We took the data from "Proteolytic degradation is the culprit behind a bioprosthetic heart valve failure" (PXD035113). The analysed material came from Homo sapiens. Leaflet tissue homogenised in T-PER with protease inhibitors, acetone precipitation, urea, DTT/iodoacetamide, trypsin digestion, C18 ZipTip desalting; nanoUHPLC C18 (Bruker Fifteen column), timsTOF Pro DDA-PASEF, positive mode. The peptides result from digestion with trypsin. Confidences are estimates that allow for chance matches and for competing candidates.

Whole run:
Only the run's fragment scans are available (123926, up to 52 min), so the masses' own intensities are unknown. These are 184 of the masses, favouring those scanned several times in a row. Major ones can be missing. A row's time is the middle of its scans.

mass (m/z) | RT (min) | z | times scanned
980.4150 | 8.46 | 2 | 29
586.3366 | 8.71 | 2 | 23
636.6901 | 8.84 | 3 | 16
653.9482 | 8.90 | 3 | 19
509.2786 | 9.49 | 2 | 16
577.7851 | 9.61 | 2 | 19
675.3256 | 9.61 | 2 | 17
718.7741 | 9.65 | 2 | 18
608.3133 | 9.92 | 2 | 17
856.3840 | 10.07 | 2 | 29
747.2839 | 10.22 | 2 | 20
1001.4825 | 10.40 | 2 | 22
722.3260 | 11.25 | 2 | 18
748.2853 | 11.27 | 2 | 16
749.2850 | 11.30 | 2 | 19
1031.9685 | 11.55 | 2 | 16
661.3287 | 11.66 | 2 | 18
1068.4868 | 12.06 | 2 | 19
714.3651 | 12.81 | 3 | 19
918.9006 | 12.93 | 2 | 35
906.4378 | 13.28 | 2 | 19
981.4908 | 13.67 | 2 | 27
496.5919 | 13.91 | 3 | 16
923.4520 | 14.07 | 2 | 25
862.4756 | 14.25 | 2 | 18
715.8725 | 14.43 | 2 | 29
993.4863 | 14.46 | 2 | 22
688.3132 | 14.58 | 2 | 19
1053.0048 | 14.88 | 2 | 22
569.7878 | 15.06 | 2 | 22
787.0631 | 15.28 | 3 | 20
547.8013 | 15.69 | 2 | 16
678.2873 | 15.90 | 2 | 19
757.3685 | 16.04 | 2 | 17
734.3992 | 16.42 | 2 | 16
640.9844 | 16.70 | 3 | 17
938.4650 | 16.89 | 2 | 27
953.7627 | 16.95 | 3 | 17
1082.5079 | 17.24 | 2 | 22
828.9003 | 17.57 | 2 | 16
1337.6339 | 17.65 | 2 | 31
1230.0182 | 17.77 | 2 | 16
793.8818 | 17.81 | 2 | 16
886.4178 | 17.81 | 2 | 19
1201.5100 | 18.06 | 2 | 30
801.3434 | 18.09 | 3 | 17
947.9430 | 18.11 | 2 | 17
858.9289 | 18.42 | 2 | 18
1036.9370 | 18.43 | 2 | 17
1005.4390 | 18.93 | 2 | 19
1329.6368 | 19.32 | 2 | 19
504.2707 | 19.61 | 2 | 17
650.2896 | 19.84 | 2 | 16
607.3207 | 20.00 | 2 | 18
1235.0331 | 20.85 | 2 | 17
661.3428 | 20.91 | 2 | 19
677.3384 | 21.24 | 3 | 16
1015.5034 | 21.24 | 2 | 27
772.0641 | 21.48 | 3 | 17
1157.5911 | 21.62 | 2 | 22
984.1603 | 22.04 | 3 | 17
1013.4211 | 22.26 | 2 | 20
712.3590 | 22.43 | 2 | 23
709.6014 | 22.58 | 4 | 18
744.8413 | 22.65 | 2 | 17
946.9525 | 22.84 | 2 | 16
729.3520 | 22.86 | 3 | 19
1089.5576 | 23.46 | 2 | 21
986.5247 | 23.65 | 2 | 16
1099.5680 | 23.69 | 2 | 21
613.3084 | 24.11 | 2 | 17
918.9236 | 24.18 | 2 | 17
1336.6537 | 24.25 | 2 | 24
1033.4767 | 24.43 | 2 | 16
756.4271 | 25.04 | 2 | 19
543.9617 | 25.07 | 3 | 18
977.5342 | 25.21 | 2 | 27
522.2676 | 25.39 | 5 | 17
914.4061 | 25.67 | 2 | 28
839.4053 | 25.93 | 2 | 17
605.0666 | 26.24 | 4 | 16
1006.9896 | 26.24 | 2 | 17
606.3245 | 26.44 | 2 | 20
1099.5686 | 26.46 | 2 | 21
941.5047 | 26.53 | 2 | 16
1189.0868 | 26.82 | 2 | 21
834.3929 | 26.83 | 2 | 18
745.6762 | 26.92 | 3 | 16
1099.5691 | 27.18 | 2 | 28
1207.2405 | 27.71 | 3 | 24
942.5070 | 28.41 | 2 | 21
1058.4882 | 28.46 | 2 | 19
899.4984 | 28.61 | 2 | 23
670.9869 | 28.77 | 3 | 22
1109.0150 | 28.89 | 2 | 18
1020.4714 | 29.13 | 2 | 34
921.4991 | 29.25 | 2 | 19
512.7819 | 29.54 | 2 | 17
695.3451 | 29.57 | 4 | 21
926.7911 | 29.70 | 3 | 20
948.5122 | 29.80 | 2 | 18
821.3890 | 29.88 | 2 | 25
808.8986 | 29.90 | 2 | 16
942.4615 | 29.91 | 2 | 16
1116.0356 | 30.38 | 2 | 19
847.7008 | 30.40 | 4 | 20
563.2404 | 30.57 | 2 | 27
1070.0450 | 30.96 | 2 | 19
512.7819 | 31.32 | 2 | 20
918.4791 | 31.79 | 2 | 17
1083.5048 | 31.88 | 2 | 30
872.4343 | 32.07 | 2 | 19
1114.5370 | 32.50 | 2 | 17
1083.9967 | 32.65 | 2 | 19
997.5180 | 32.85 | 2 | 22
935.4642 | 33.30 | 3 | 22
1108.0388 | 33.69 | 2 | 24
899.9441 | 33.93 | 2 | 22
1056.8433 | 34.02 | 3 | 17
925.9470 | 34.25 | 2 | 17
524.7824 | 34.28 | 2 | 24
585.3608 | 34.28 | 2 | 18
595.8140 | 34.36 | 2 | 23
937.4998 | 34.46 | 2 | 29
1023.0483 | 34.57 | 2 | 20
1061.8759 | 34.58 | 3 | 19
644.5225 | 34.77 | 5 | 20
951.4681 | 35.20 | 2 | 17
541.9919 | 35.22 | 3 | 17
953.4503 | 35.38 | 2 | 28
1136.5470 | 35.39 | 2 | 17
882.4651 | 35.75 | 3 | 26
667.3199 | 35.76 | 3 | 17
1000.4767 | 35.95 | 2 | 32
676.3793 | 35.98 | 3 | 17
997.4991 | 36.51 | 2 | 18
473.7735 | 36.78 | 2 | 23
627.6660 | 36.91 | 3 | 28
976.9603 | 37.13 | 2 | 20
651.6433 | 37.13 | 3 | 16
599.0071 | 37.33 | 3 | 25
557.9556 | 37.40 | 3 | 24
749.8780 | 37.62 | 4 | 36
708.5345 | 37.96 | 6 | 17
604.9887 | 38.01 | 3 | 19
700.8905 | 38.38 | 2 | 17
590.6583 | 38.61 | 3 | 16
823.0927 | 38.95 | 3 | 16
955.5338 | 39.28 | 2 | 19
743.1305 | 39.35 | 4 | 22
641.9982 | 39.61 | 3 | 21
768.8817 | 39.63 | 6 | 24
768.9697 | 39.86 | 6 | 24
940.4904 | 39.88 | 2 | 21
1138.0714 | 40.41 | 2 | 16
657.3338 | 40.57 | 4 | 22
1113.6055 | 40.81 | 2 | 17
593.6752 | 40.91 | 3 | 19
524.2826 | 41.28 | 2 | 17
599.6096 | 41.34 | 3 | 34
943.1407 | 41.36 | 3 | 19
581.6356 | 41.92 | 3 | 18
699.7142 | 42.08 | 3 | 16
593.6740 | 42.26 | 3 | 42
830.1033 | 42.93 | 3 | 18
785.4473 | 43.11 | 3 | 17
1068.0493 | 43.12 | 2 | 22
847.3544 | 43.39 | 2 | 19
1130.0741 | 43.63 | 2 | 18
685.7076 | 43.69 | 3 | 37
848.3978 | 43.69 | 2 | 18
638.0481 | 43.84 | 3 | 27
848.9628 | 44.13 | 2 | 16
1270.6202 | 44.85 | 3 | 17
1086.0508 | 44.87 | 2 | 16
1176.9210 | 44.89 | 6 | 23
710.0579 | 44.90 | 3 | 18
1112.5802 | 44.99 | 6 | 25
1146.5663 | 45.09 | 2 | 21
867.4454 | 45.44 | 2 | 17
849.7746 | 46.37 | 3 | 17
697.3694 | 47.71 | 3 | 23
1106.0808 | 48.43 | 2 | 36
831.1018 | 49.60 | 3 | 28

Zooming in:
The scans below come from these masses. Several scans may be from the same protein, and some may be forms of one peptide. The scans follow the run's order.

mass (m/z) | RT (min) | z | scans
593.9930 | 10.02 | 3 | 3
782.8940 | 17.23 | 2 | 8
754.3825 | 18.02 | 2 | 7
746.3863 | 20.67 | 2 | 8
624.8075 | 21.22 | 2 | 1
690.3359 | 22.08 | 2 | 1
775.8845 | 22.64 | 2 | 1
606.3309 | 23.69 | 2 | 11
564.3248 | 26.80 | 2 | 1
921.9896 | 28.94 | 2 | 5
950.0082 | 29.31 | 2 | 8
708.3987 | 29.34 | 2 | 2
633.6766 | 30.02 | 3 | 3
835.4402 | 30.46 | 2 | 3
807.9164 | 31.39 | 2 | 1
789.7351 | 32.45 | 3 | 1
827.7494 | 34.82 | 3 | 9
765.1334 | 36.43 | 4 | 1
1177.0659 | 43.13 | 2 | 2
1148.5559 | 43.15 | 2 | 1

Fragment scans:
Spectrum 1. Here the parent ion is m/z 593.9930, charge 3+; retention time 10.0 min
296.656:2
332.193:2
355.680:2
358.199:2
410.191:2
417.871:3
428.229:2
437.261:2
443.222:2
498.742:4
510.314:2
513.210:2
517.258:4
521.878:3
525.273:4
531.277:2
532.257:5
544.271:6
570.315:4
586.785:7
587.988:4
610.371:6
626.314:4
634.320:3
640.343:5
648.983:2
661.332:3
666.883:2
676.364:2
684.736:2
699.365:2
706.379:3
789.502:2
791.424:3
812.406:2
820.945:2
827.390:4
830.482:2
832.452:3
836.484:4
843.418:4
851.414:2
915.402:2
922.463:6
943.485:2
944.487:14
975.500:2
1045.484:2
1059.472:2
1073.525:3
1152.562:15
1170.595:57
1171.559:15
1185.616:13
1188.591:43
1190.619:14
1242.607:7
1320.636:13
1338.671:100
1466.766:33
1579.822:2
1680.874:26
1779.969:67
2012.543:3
Proposed peptide: VTIKPAPETEKRPQDA
Conf.: 98%
Matched peaks: 843.418 (y7), 944.487 (y8), 1073.525 (y9), 1170.595 (y10), 1338.671 (y12), 1466.766 (y13), 1579.822 (y14), 1680.874 (y15), 836.484 (b8), 1152.562 (y10-H2O), 1320.636 (y12-H2O), 661.332 (y12-NH3²⁺), 832.452 (y15-NH3²⁺), 525.273 (b10-NH3²⁺), 666.883 (b12-H2O²⁺), 587.988 (precursor-H2O³⁺), 1779.969 (precursor), 510.314 (int. KRPQ)

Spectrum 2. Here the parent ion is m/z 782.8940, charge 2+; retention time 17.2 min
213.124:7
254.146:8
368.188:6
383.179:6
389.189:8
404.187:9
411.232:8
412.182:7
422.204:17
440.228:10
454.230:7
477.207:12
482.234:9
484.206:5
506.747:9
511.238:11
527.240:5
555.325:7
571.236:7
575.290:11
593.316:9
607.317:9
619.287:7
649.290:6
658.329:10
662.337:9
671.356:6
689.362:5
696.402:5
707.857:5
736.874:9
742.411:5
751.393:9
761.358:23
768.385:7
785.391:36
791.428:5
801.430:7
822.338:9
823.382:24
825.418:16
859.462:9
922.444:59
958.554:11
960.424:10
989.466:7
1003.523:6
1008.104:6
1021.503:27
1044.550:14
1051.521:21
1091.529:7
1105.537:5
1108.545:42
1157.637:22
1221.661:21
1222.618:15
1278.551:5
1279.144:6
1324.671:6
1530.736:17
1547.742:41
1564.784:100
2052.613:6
Proposed peptide: GQGTLSVVTM(ox)YH(cam)AK
Conf.: 35%
Matched peaks: 575.290 (y4), 823.382 (y6), 922.444 (y7), 1021.503 (y8), 1108.545 (y9), 742.411 (b8), 658.329 (y5-CH4SO), 1003.523 (y8-H2O), 1044.550 (y9-CH4SO), 1091.529 (y9-NH3), 1157.637 (y10-CH4SO), 527.240 (b6-NH3), 1564.784 (precursor)

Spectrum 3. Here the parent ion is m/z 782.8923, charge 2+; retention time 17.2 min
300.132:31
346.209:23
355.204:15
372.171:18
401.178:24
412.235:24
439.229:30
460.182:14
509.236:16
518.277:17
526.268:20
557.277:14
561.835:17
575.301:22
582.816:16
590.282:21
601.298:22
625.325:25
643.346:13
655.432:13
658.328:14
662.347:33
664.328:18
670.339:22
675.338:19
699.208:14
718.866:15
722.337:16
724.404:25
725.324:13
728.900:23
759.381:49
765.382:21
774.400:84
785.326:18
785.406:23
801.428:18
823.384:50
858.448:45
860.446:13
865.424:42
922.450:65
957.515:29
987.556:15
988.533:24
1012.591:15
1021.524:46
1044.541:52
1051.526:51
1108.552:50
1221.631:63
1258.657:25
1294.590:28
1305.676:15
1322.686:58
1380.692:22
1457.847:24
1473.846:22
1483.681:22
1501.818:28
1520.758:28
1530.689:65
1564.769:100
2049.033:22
Proposed peptide: GQGTLSVVTM(ox)YH(cam)AK
Conf.: 70%
Matched peaks: 412.235 (y3), 575.301 (y4), 722.337 (y5), 823.384 (y6), 922.450 (y7), 1021.524 (y8), 1108.552 (y9), 1221.631 (y10), 1322.686 (y11), 643.346 (b7), 759.381 (y6-CH4SO), 858.448 (y7-CH4SO), 1305.676 (y11-NH3), 439.229 (b5-H2O), 526.268 (b6-H2O), 625.325 (b7-H2O), 724.404 (b8-H2O)

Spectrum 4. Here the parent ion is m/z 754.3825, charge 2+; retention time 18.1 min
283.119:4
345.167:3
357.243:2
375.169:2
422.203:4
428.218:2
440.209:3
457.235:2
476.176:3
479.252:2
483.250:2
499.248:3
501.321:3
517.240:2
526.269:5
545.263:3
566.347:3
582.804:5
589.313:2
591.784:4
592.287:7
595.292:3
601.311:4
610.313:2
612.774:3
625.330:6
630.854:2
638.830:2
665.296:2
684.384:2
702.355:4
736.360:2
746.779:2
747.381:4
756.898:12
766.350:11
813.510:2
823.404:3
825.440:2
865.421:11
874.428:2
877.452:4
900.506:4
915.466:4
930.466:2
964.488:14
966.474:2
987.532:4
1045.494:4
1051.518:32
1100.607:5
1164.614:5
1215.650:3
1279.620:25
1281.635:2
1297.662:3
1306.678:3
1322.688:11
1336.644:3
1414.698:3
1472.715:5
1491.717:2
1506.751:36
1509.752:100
Proposed peptide: GQGTLSVVTM(ox)YHAK
Conf.: 99%
Matched peaks: 665.296 (y5), 766.350 (y6), 865.421 (y7), 964.488 (y8), 1051.518 (y9), 526.269 (y9²⁺), 1164.614 (y10), 582.804 (y10²⁺), 1322.688 (y12), 457.235 (b5), 702.355 (y6-CH4SO), 1100.607 (y10-CH4SO), 440.209 (b5-NH3), 625.330 (b7-H2O), 825.440 (b9-H2O)

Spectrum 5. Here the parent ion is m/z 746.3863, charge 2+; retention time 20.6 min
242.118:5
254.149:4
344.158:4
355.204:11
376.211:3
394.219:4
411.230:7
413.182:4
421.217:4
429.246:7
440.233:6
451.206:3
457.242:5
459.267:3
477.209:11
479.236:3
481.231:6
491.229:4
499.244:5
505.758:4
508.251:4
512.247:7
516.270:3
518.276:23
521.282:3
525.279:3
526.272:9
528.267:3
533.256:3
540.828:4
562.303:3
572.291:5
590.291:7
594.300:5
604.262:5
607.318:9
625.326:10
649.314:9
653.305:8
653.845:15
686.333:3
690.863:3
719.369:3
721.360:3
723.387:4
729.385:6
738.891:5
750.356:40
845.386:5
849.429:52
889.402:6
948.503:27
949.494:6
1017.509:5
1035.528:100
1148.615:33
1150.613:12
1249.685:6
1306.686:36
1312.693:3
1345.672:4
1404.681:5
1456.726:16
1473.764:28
Relative to scan 4, this peptide measures about 15.99 Da lighter. Recurring here: scan 4's b5. Shifted by that mass: scan 4's y5 to 649.314, y6 to 750.356, y7 to 849.429, y8 to 948.503, y9 to 1035.528.
Proposed peptide: GQGTLSVVTMYHAK
Conf.: 99%
Matched peaks: 355.204 (y3), 518.276 (y4), 649.314 (y5), 750.356 (y6), 849.429 (y7), 948.503 (y8), 1035.528 (y9), 1148.615 (y10), 1249.685 (y11), 625.326 (y11²⁺), 1306.686 (y12), 653.845 (y12²⁺), 344.158 (b4), 457.242 (b5), 1345.672 (b13), 1017.509 (y9-H2O), 526.272 (b6-H2O), 429.246 (a5)

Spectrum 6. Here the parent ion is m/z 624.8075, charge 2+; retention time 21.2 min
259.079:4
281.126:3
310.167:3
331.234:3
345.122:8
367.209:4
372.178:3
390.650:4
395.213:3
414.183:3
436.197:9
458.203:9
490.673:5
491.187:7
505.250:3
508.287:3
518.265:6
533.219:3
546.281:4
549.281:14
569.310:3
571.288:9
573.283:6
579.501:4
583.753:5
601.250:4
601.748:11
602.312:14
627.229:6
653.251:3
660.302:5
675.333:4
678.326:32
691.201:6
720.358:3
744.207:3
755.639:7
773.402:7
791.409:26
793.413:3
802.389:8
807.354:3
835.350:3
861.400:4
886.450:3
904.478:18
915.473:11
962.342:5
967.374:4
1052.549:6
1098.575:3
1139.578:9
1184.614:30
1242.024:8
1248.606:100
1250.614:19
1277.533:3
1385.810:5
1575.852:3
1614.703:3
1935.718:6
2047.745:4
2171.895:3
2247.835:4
Proposed peptide: NT(-h2o)M(ox)ILEIC(cam)TR
Conf.: 90%
Matched peaks: 436.197 (y3), 549.281 (y4), 678.326 (y5), 791.409 (y6), 904.478 (y7), 345.122 (b3), 458.203 (b4), 571.288 (b5), 660.302 (y5-H2O), 773.402 (y6-H2O), 281.126 (b3-CH4SO), 1248.606 (precursor)

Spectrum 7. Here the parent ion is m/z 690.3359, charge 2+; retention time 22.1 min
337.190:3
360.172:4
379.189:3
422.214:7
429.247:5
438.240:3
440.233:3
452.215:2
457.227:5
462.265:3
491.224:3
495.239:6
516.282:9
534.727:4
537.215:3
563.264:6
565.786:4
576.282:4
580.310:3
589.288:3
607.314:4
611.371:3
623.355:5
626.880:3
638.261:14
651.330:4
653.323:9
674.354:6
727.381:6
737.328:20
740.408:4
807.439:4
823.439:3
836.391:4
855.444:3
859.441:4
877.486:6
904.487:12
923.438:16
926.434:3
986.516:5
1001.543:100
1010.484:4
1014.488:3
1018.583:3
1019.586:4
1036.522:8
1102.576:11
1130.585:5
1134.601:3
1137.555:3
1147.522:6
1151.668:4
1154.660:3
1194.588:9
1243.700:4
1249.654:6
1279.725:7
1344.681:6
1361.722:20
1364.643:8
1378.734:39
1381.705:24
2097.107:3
Relative to scan 4, the neutral mass is about 128.09 Da lighter. Shifted by that mass: scan 4's y5 to 537.215 (y4 here), y6 to 638.261 (y5 here), y7 to 737.328 (y6 here), y8 to 836.391 (y7 here), y9 to 923.438 (y8 here).
Proposed peptide: GQGTLSVVTM(ox)YHA
Conf.: 90%
Alternatives: GQGTLSVVTMYH(ox)A [5%]
Matched peaks under the best match: 537.215 (y4), 638.261 (y5), 737.328 (y6), 836.391 (y7), 923.438 (y8), 1036.522 (y9), 1137.555 (y10), 1194.588 (y11), 1130.585 (y11-CH4SO), 653.323 (y12-NH3²⁺)

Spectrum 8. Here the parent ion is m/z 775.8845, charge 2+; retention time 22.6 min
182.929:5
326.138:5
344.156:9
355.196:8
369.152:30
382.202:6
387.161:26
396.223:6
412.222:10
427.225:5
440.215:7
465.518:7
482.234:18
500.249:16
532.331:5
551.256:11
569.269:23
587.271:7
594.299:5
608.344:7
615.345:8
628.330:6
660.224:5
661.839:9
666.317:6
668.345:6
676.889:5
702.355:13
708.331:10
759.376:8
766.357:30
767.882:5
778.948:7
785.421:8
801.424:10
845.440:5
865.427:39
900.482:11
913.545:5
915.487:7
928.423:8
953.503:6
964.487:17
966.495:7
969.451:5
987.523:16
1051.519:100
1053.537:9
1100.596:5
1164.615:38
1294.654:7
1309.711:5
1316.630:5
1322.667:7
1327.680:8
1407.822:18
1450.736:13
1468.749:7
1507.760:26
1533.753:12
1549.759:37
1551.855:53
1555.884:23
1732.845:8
Against scan 4, the neutral mass is about 43.00 Da heavier. The peaks in common include that scan's y6, y7, y8, y9, y10 and y12. Moved by the same mass: that scan's b5 to 500.249.
Proposed peptide: (carb)-GQGTLSVVTM(ox)YHAK
Conf.: 80%
Alternatives: (carb)-GQGTLSVVTMYH(ox)AK [5%]
Matched peaks under the best match: 766.357 (y6), 865.427 (y7), 964.487 (y8), 1051.519 (y9), 1164.615 (y10), 1322.667 (y12), 661.839 (y12²⁺), 1450.736 (y13), 387.161 (b4), 500.249 (b5), 587.271 (b6), 785.421 (b8), 702.355 (y6-CH4SO), 801.424 (y7-CH4SO), 987.523 (y9-CH4SO), 369.152 (b4-H2O), 482.234 (b5-H2O), 569.269 (b6-H2O), 668.345 (b7-H2O)

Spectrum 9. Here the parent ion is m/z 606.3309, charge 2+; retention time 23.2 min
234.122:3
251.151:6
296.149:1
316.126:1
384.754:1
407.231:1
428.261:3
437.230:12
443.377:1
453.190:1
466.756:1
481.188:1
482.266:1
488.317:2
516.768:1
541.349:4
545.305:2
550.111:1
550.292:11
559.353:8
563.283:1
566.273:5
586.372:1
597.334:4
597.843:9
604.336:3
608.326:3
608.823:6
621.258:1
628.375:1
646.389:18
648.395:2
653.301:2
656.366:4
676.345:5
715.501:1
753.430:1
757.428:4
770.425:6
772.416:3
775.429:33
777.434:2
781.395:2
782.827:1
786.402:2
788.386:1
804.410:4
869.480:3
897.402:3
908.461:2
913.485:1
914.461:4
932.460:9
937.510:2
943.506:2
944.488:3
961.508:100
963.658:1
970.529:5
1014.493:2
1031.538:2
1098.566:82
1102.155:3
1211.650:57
Proposed peptide: IHWESASLLR
Conf.: 99%
Matched peaks: 488.317 (y4), 559.353 (y5), 646.389 (y6), 775.429 (y7), 961.508 (y8), 1098.566 (y9), 251.151 (b2), 437.230 (b3), 566.273 (b4), 653.301 (b5), 541.349 (y5-H2O), 628.375 (y6-H2O), 757.428 (y7-H2O), 943.506 (y8-H2O), 944.488 (y8-NH3), 597.334 (precursor-H2O²⁺), 1211.650 (precursor), 316.126 (int. WE), 453.190 (int. HWE)

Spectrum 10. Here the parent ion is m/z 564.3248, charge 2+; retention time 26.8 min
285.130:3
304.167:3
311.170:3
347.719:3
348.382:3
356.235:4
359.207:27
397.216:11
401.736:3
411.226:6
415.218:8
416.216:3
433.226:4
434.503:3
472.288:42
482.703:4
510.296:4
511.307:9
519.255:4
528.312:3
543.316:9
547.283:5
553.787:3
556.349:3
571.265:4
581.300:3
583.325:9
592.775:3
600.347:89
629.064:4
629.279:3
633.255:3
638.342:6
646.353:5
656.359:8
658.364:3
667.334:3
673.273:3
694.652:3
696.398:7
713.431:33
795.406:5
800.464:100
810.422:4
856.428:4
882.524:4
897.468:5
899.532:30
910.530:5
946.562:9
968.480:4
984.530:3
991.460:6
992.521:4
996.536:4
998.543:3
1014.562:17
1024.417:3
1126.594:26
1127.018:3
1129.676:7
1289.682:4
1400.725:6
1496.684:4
Proposed peptide: LDVSLQLPSR
Conf.: 50%
Alternatives: LDVSIQLPSR [50%]
Matched peaks under the best match: 359.207 (y3), 472.288 (y4), 600.347 (y5), 713.431 (y6), 800.464 (y7), 899.532 (y8), 1014.562 (y9), 415.218 (b4), 656.359 (b6), 583.325 (y5-NH3), 696.398 (y6-NH3), 996.536 (y9-H2O), 510.296 (b5-H2O)

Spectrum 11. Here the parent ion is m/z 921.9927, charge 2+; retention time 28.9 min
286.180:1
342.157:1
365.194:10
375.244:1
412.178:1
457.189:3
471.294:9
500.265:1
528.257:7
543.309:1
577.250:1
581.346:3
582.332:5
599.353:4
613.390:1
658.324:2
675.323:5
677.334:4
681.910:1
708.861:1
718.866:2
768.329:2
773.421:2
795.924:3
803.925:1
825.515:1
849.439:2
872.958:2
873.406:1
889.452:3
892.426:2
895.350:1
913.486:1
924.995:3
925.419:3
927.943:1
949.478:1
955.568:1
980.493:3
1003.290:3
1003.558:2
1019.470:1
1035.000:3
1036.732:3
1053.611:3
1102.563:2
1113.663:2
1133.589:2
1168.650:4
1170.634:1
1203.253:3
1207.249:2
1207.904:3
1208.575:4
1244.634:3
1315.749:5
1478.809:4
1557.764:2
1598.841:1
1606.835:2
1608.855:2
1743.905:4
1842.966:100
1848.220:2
Proposed peptide: VHQYFN(deam)VELIQPGAVK
Conf.: 90%
Matched peaks: 471.294 (y5), 599.353 (y6), 825.515 (y8), 1053.611 (y10), 1168.650 (y11), 1315.749 (y12), 1478.809 (y13), 1606.835 (y14), 803.925 (y14²⁺), 1743.905 (y15), 365.194 (b3), 528.257 (b4), 675.323 (b5), 1244.634 (b10), 582.332 (y6-NH3), 500.265 (a4), 913.486 (precursor-NH3²⁺), 1842.966 (precursor)

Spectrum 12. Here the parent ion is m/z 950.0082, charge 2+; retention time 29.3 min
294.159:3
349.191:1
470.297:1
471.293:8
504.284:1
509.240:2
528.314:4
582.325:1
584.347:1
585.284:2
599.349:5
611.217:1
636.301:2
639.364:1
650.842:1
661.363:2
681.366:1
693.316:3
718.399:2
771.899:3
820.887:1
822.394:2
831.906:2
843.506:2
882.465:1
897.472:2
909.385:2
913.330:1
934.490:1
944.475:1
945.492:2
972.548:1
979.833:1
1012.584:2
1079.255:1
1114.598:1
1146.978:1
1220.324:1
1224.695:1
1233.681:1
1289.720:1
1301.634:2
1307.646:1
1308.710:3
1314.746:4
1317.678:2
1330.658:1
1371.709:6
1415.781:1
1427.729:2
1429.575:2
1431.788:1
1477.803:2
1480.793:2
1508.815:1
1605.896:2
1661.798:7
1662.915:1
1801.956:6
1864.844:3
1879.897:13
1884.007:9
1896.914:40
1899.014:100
Proposed peptide: unidentified

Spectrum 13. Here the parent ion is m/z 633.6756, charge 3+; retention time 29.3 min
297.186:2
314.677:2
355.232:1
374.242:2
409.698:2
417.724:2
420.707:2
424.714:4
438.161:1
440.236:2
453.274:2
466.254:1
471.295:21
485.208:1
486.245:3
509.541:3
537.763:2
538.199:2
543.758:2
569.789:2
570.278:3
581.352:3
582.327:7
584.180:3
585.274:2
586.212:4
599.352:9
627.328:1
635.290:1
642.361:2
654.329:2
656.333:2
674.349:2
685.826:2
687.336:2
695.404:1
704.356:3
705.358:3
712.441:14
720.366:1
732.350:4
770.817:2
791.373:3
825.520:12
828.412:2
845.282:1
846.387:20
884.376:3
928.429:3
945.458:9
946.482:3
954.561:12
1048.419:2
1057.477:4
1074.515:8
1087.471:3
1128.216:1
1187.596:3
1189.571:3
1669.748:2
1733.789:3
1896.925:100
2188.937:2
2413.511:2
Proposed peptide: (cam)-VHQYFNVELIQPGAVK
Conf.: 50%
Alternatives: VH(cam)QYFNVELIQPGAVK [25%]
Matched peaks under the best match: 374.242 (y4), 471.295 (y5), 599.352 (y6), 712.441 (y7), 825.520 (y8), 954.561 (y9), 585.274 (b4), 732.350 (b5), 846.387 (b6), 945.458 (b7), 1074.515 (b8), 537.763 (b8²⁺), 1187.596 (b9), 582.327 (y6-NH3), 695.404 (y7-NH3), 928.429 (b7-NH3), 1057.477 (b8-NH3), 704.356 (a5)

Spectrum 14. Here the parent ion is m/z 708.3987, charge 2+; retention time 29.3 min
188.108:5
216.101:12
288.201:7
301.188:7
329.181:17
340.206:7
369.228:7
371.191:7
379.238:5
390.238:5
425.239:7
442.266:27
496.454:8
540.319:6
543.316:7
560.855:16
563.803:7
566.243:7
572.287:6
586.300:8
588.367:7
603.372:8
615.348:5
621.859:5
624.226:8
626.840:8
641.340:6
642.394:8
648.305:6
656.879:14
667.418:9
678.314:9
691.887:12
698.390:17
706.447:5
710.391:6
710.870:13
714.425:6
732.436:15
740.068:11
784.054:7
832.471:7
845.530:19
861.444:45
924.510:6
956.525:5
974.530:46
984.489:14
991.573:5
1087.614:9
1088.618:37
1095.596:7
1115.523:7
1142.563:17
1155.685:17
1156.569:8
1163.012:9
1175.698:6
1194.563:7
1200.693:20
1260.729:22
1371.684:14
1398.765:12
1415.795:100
Proposed peptide: NTLIIYLDKVSH
Conf.: 99%
Matched peaks: 698.390 (y6), 861.444 (y7), 974.530 (y8), 1087.614 (y9), 1200.693 (y10), 216.101 (b2), 329.181 (b3), 442.266 (b4), 1260.729 (b11), 956.525 (y8-H2O), 425.239 (b4-NH3), 1155.685 (b10-H2O), 621.859 (b11-H2O²⁺), 301.188 (a3), 1415.795 (precursor), 390.238 (int. IIY)

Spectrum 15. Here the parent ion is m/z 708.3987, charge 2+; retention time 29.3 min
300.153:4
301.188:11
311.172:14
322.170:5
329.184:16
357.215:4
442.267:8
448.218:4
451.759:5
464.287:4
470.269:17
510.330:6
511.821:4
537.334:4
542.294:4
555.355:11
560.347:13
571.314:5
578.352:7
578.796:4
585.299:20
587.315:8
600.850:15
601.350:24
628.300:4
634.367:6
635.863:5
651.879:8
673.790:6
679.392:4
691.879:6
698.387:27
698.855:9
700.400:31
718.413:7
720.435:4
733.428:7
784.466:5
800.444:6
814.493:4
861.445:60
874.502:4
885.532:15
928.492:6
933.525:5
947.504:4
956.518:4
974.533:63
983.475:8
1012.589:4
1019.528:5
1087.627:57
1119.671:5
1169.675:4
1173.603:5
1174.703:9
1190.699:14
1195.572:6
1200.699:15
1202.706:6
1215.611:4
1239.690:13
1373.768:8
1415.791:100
Same precursor as scan 14 and at about the same time. Recurring here: scan 14's b3, b4, y6, y7, y8, y9 and y10.
Proposed peptide: NTLIIYLDKVSH
Conf.: 99%
Matched peaks: 470.269 (y4), 585.299 (y5), 698.387 (y6), 861.445 (y7), 974.533 (y8), 1087.627 (y9), 1200.699 (y10), 600.850 (y10²⁺), 329.184 (b3), 442.267 (b4), 555.355 (b5), 718.413 (b6), 956.518 (y8-H2O), 311.172 (b3-H2O), 537.334 (b5-H2O), 700.400 (b6-H2O), 578.352 (b10-H2O²⁺), 301.188 (a3), 1415.791 (precursor), 357.215 (int. LDK)

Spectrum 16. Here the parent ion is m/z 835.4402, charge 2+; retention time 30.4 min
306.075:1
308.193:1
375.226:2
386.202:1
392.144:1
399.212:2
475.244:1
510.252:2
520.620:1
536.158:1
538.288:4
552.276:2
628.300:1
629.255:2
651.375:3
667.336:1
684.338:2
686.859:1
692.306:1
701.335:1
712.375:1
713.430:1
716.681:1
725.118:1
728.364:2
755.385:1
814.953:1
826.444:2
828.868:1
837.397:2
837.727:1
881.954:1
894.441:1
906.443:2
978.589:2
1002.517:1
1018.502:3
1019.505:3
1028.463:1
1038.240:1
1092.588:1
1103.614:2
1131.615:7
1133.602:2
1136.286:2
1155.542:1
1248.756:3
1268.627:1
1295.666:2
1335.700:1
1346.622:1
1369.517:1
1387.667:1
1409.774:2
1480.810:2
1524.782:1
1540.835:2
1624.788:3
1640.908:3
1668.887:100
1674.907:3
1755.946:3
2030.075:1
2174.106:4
Proposed peptide: AFSDRN(deam)TLIIYLDK
Conf.: 45%
Matched peaks: 375.226 (y3), 538.288 (y4), 651.375 (y5), 978.589 (y8), 692.306 (b6), 906.443 (b8), 1019.505 (b9), 510.252 (b9²⁺), 1295.666 (b11), 826.444 (precursor-H2O²⁺)

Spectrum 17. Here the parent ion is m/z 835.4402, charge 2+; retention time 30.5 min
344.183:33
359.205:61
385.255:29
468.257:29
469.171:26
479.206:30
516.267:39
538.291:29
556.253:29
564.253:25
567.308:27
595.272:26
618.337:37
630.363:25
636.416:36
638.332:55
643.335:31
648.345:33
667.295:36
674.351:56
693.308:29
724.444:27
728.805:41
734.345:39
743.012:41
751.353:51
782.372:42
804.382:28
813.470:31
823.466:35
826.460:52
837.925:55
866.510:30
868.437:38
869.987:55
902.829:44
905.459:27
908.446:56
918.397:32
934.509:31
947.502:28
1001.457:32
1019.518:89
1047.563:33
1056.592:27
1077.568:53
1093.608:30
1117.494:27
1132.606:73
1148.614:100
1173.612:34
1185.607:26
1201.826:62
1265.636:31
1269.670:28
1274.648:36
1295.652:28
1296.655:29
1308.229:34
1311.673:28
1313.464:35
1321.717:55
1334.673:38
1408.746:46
Proposed peptide: none found

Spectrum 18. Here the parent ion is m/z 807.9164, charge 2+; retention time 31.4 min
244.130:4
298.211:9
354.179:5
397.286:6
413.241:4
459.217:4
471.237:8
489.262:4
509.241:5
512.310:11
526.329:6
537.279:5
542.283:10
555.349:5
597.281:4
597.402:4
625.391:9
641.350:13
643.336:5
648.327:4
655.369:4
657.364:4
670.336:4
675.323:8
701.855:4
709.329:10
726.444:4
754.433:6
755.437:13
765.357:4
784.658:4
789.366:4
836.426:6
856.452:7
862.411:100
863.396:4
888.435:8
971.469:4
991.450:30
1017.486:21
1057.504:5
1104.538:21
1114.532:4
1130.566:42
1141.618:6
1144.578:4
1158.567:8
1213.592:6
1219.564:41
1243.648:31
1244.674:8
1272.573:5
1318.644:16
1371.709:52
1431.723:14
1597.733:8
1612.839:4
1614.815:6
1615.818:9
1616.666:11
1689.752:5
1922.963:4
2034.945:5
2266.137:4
Proposed peptide: VHQYFNVELIQPGA
Conf.: 99%
Matched peaks: 244.130 (y3), 675.323 (b5), 789.366 (b6), 888.435 (b7), 1017.486 (b8), 509.241 (b8²⁺), 1130.566 (b9), 1243.648 (b10), 1371.709 (b11), 354.179 (y4-H2O)

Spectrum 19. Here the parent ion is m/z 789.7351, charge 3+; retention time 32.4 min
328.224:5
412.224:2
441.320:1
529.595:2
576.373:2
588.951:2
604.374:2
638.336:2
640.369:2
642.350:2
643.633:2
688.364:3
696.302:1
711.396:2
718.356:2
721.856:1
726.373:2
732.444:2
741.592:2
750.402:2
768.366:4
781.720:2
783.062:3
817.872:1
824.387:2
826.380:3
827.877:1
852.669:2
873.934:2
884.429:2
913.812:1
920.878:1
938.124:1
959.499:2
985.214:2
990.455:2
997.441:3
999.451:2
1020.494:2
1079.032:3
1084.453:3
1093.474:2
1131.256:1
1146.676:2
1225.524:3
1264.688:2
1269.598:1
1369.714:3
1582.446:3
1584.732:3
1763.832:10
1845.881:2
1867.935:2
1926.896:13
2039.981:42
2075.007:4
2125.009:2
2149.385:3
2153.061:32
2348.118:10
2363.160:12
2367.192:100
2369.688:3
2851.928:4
Proposed peptide: TLIIYLDKVSHSEDDC(cam)LAFK
Conf.: 99%
Matched peaks: 638.336 (y5), 997.441 (y8), 1084.453 (y9), 768.366 (y13²⁺), 1763.832 (y15), 1926.896 (y16), 2039.981 (y17), 1020.494 (y17²⁺), 2153.061 (y18), 718.356 (y18³⁺), 328.224 (b3), 604.374 (b5), 1146.676 (b10), 750.402 (b13²⁺), 576.373 (a5), 2367.192 (precursor)

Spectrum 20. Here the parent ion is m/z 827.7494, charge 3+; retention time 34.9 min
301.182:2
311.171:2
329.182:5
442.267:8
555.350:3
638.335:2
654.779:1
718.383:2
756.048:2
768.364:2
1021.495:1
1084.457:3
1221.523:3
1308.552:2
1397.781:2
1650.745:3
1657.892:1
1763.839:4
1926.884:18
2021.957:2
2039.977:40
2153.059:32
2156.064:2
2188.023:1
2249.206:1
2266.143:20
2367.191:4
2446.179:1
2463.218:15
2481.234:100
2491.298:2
Relative to scan 19, this peptide measures about 114.04 Da heavier. The peaks in common include that scan's y5, y9, y13²⁺, y15, y16, y17 and y18. Moved by the same mass: that scan's b3 to 442.267 (b4 here).
Proposed peptide: NTLIIYLDKVSHSEDDC(cam)LAFK
Conf.: 99%
Matched peaks: 638.335 (y5), 1084.457 (y9), 1221.523 (y10), 1308.552 (y11), 654.779 (y11²⁺), 768.364 (y13²⁺), 1650.745 (y14), 1763.839 (y15), 1926.884 (y16), 2039.977 (y17), 2153.059 (y18), 2266.143 (y19), 756.048 (y19³⁺), 2367.191 (y20), 329.182 (b3), 442.267 (b4), 555.350 (b5), 1397.781 (b12), 2021.957 (y17-H2O), 311.171 (b3-H2O), 2481.234 (precursor)

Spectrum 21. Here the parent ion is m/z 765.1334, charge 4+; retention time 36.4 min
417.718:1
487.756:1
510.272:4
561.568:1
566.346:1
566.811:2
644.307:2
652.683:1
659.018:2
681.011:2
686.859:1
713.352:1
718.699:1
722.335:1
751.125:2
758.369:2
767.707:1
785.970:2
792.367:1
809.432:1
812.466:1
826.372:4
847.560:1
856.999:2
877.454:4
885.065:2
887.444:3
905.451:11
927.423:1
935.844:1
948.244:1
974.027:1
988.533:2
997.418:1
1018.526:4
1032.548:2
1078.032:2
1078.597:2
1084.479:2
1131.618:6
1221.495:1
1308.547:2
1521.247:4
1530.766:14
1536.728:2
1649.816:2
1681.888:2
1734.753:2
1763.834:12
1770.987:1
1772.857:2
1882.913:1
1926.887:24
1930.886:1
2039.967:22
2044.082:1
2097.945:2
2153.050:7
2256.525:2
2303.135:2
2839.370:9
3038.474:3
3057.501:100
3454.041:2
Against scan 20, the neutral mass is about 576.28 Da heavier. Shared peaks include scan 20's y9, y11, y15, y16, y17 and y18. Shifted by that mass: that scan's b3 to 905.451 (b8 here), b4 to 1018.526 (b9 here), b5 to 1131.618 (b10 here).
Proposed peptide: AFSDRNTLIIYLDKVSHSEDDC(cam)LAFK
Conf.: 90%
Matched peaks: 997.418 (y8), 1084.479 (y9), 1308.547 (y11), 1763.834 (y15), 1926.887 (y16), 2039.967 (y17), 2153.050 (y18), 2839.370 (y24), 792.367 (b7), 905.451 (b8), 1018.526 (b9), 1131.618 (b10), 887.444 (b8-H2O), 2044.082 (b18-NH3), 877.454 (a8), 3057.501 (precursor)

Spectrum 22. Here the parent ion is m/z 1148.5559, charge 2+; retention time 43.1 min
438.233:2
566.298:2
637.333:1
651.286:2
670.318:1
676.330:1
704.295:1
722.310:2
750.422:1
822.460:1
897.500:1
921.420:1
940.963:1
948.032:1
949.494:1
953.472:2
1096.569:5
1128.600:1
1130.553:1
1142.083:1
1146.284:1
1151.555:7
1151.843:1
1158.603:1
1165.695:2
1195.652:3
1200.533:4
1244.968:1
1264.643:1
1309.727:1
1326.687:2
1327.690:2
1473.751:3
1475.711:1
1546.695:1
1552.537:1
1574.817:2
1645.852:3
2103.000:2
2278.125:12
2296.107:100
Proposed peptide: GGYGSTQATFMVFQALAQYQK
Conf.: 99%
Matched peaks: 438.233 (y3), 566.298 (y4), 637.333 (y5), 750.422 (y6), 949.494 (y8), 1096.569 (y9), 1195.652 (y10), 1326.687 (y11), 1473.751 (y12), 1574.817 (y13), 1645.852 (y14), 651.286 (b7), 722.310 (b8), 1200.533 (b12), 1546.695 (b15), 704.295 (b8-H2O), 2296.107 (precursor), 1327.690 (y11 iso1)

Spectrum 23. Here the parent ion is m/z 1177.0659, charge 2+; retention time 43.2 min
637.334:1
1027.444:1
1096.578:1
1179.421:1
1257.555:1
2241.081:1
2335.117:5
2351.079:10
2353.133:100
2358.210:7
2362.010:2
Against scan 22, this peptide measures about 57.02 Da heavier. The peaks in common include scan 22's y5 and y9. Moved by the same mass: scan 22's b12 to 1257.555 (b13 here).
Proposed peptide: GGGYGSTQATFMVFQALAQYQK
Conf.: 60%
Matched peaks: 637.334 (y5), 1096.578 (y9), 1027.444 (b11), 1257.555 (b13), 2353.133 (precursor)

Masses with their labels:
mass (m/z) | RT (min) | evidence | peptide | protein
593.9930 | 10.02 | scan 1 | VTIKPAPETEKRPQDA | C3
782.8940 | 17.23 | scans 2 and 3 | GQGTLSVVTM(ox)YH(cam)AK (uncertain) | C3, if the peptide is right
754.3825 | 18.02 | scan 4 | GQGTLSVVTM(ox)YHAK | C3
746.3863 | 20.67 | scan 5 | GQGTLSVVTMYHAK | C3
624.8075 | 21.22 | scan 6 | NT(-h2o)M(ox)ILEIC(cam)TR | C3
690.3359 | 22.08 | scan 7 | GQGTLSVVTM(ox)YHA (site uncertain) | C3
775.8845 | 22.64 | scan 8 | (carb)-GQGTLSVVTM(ox)YHAK (site uncertain) | C3
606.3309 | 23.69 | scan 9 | IHWESASLLR | C3
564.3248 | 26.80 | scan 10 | LDVSLQLPSR (I or L uncertain) | C3
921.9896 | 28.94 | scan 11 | VHQYFN(deam)VELIQPGAVK | C3
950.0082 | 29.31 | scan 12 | no label | -
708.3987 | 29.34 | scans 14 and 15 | NTLIIYLDKVSH | C3
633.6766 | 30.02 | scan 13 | (cam)-VHQYFNVELIQPGAVK (only a guess) | C3, if the peptide is right
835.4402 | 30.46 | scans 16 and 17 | AFSDRN(deam)TLIIYLDK (only a guess) | C3, if the peptide is right
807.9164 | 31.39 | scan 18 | VHQYFNVELIQPGA | C3
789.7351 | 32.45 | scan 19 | TLIIYLDKVSHSEDDC(cam)LAFK | C3
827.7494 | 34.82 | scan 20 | NTLIIYLDKVSHSEDDC(cam)LAFK | C3
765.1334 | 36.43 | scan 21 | AFSDRNTLIIYLDKVSHSEDDC(cam)LAFK | C3
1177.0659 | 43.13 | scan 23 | GGGYGSTQATFMVFQALAQYQK (uncertain) | C3, if the peptide is right
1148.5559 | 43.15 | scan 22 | GGYGSTQATFMVFQALAQYQK | C3

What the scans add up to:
- Scans 1, 4, 5, 6, 7, 8, 9, 10, 11, 14, 15, 18, 19, 20, 21 and 22: 13 peptides of Complement C3 (C3, P01024). These scans cover residues 1264-1284, 1294-1303, 1311-1320, 1338-1351, 1365-1380, 1382-1391 and 1437-1478 of its 1663 residues. Scans 2, 3, 13, 16 and 23 may belong here too.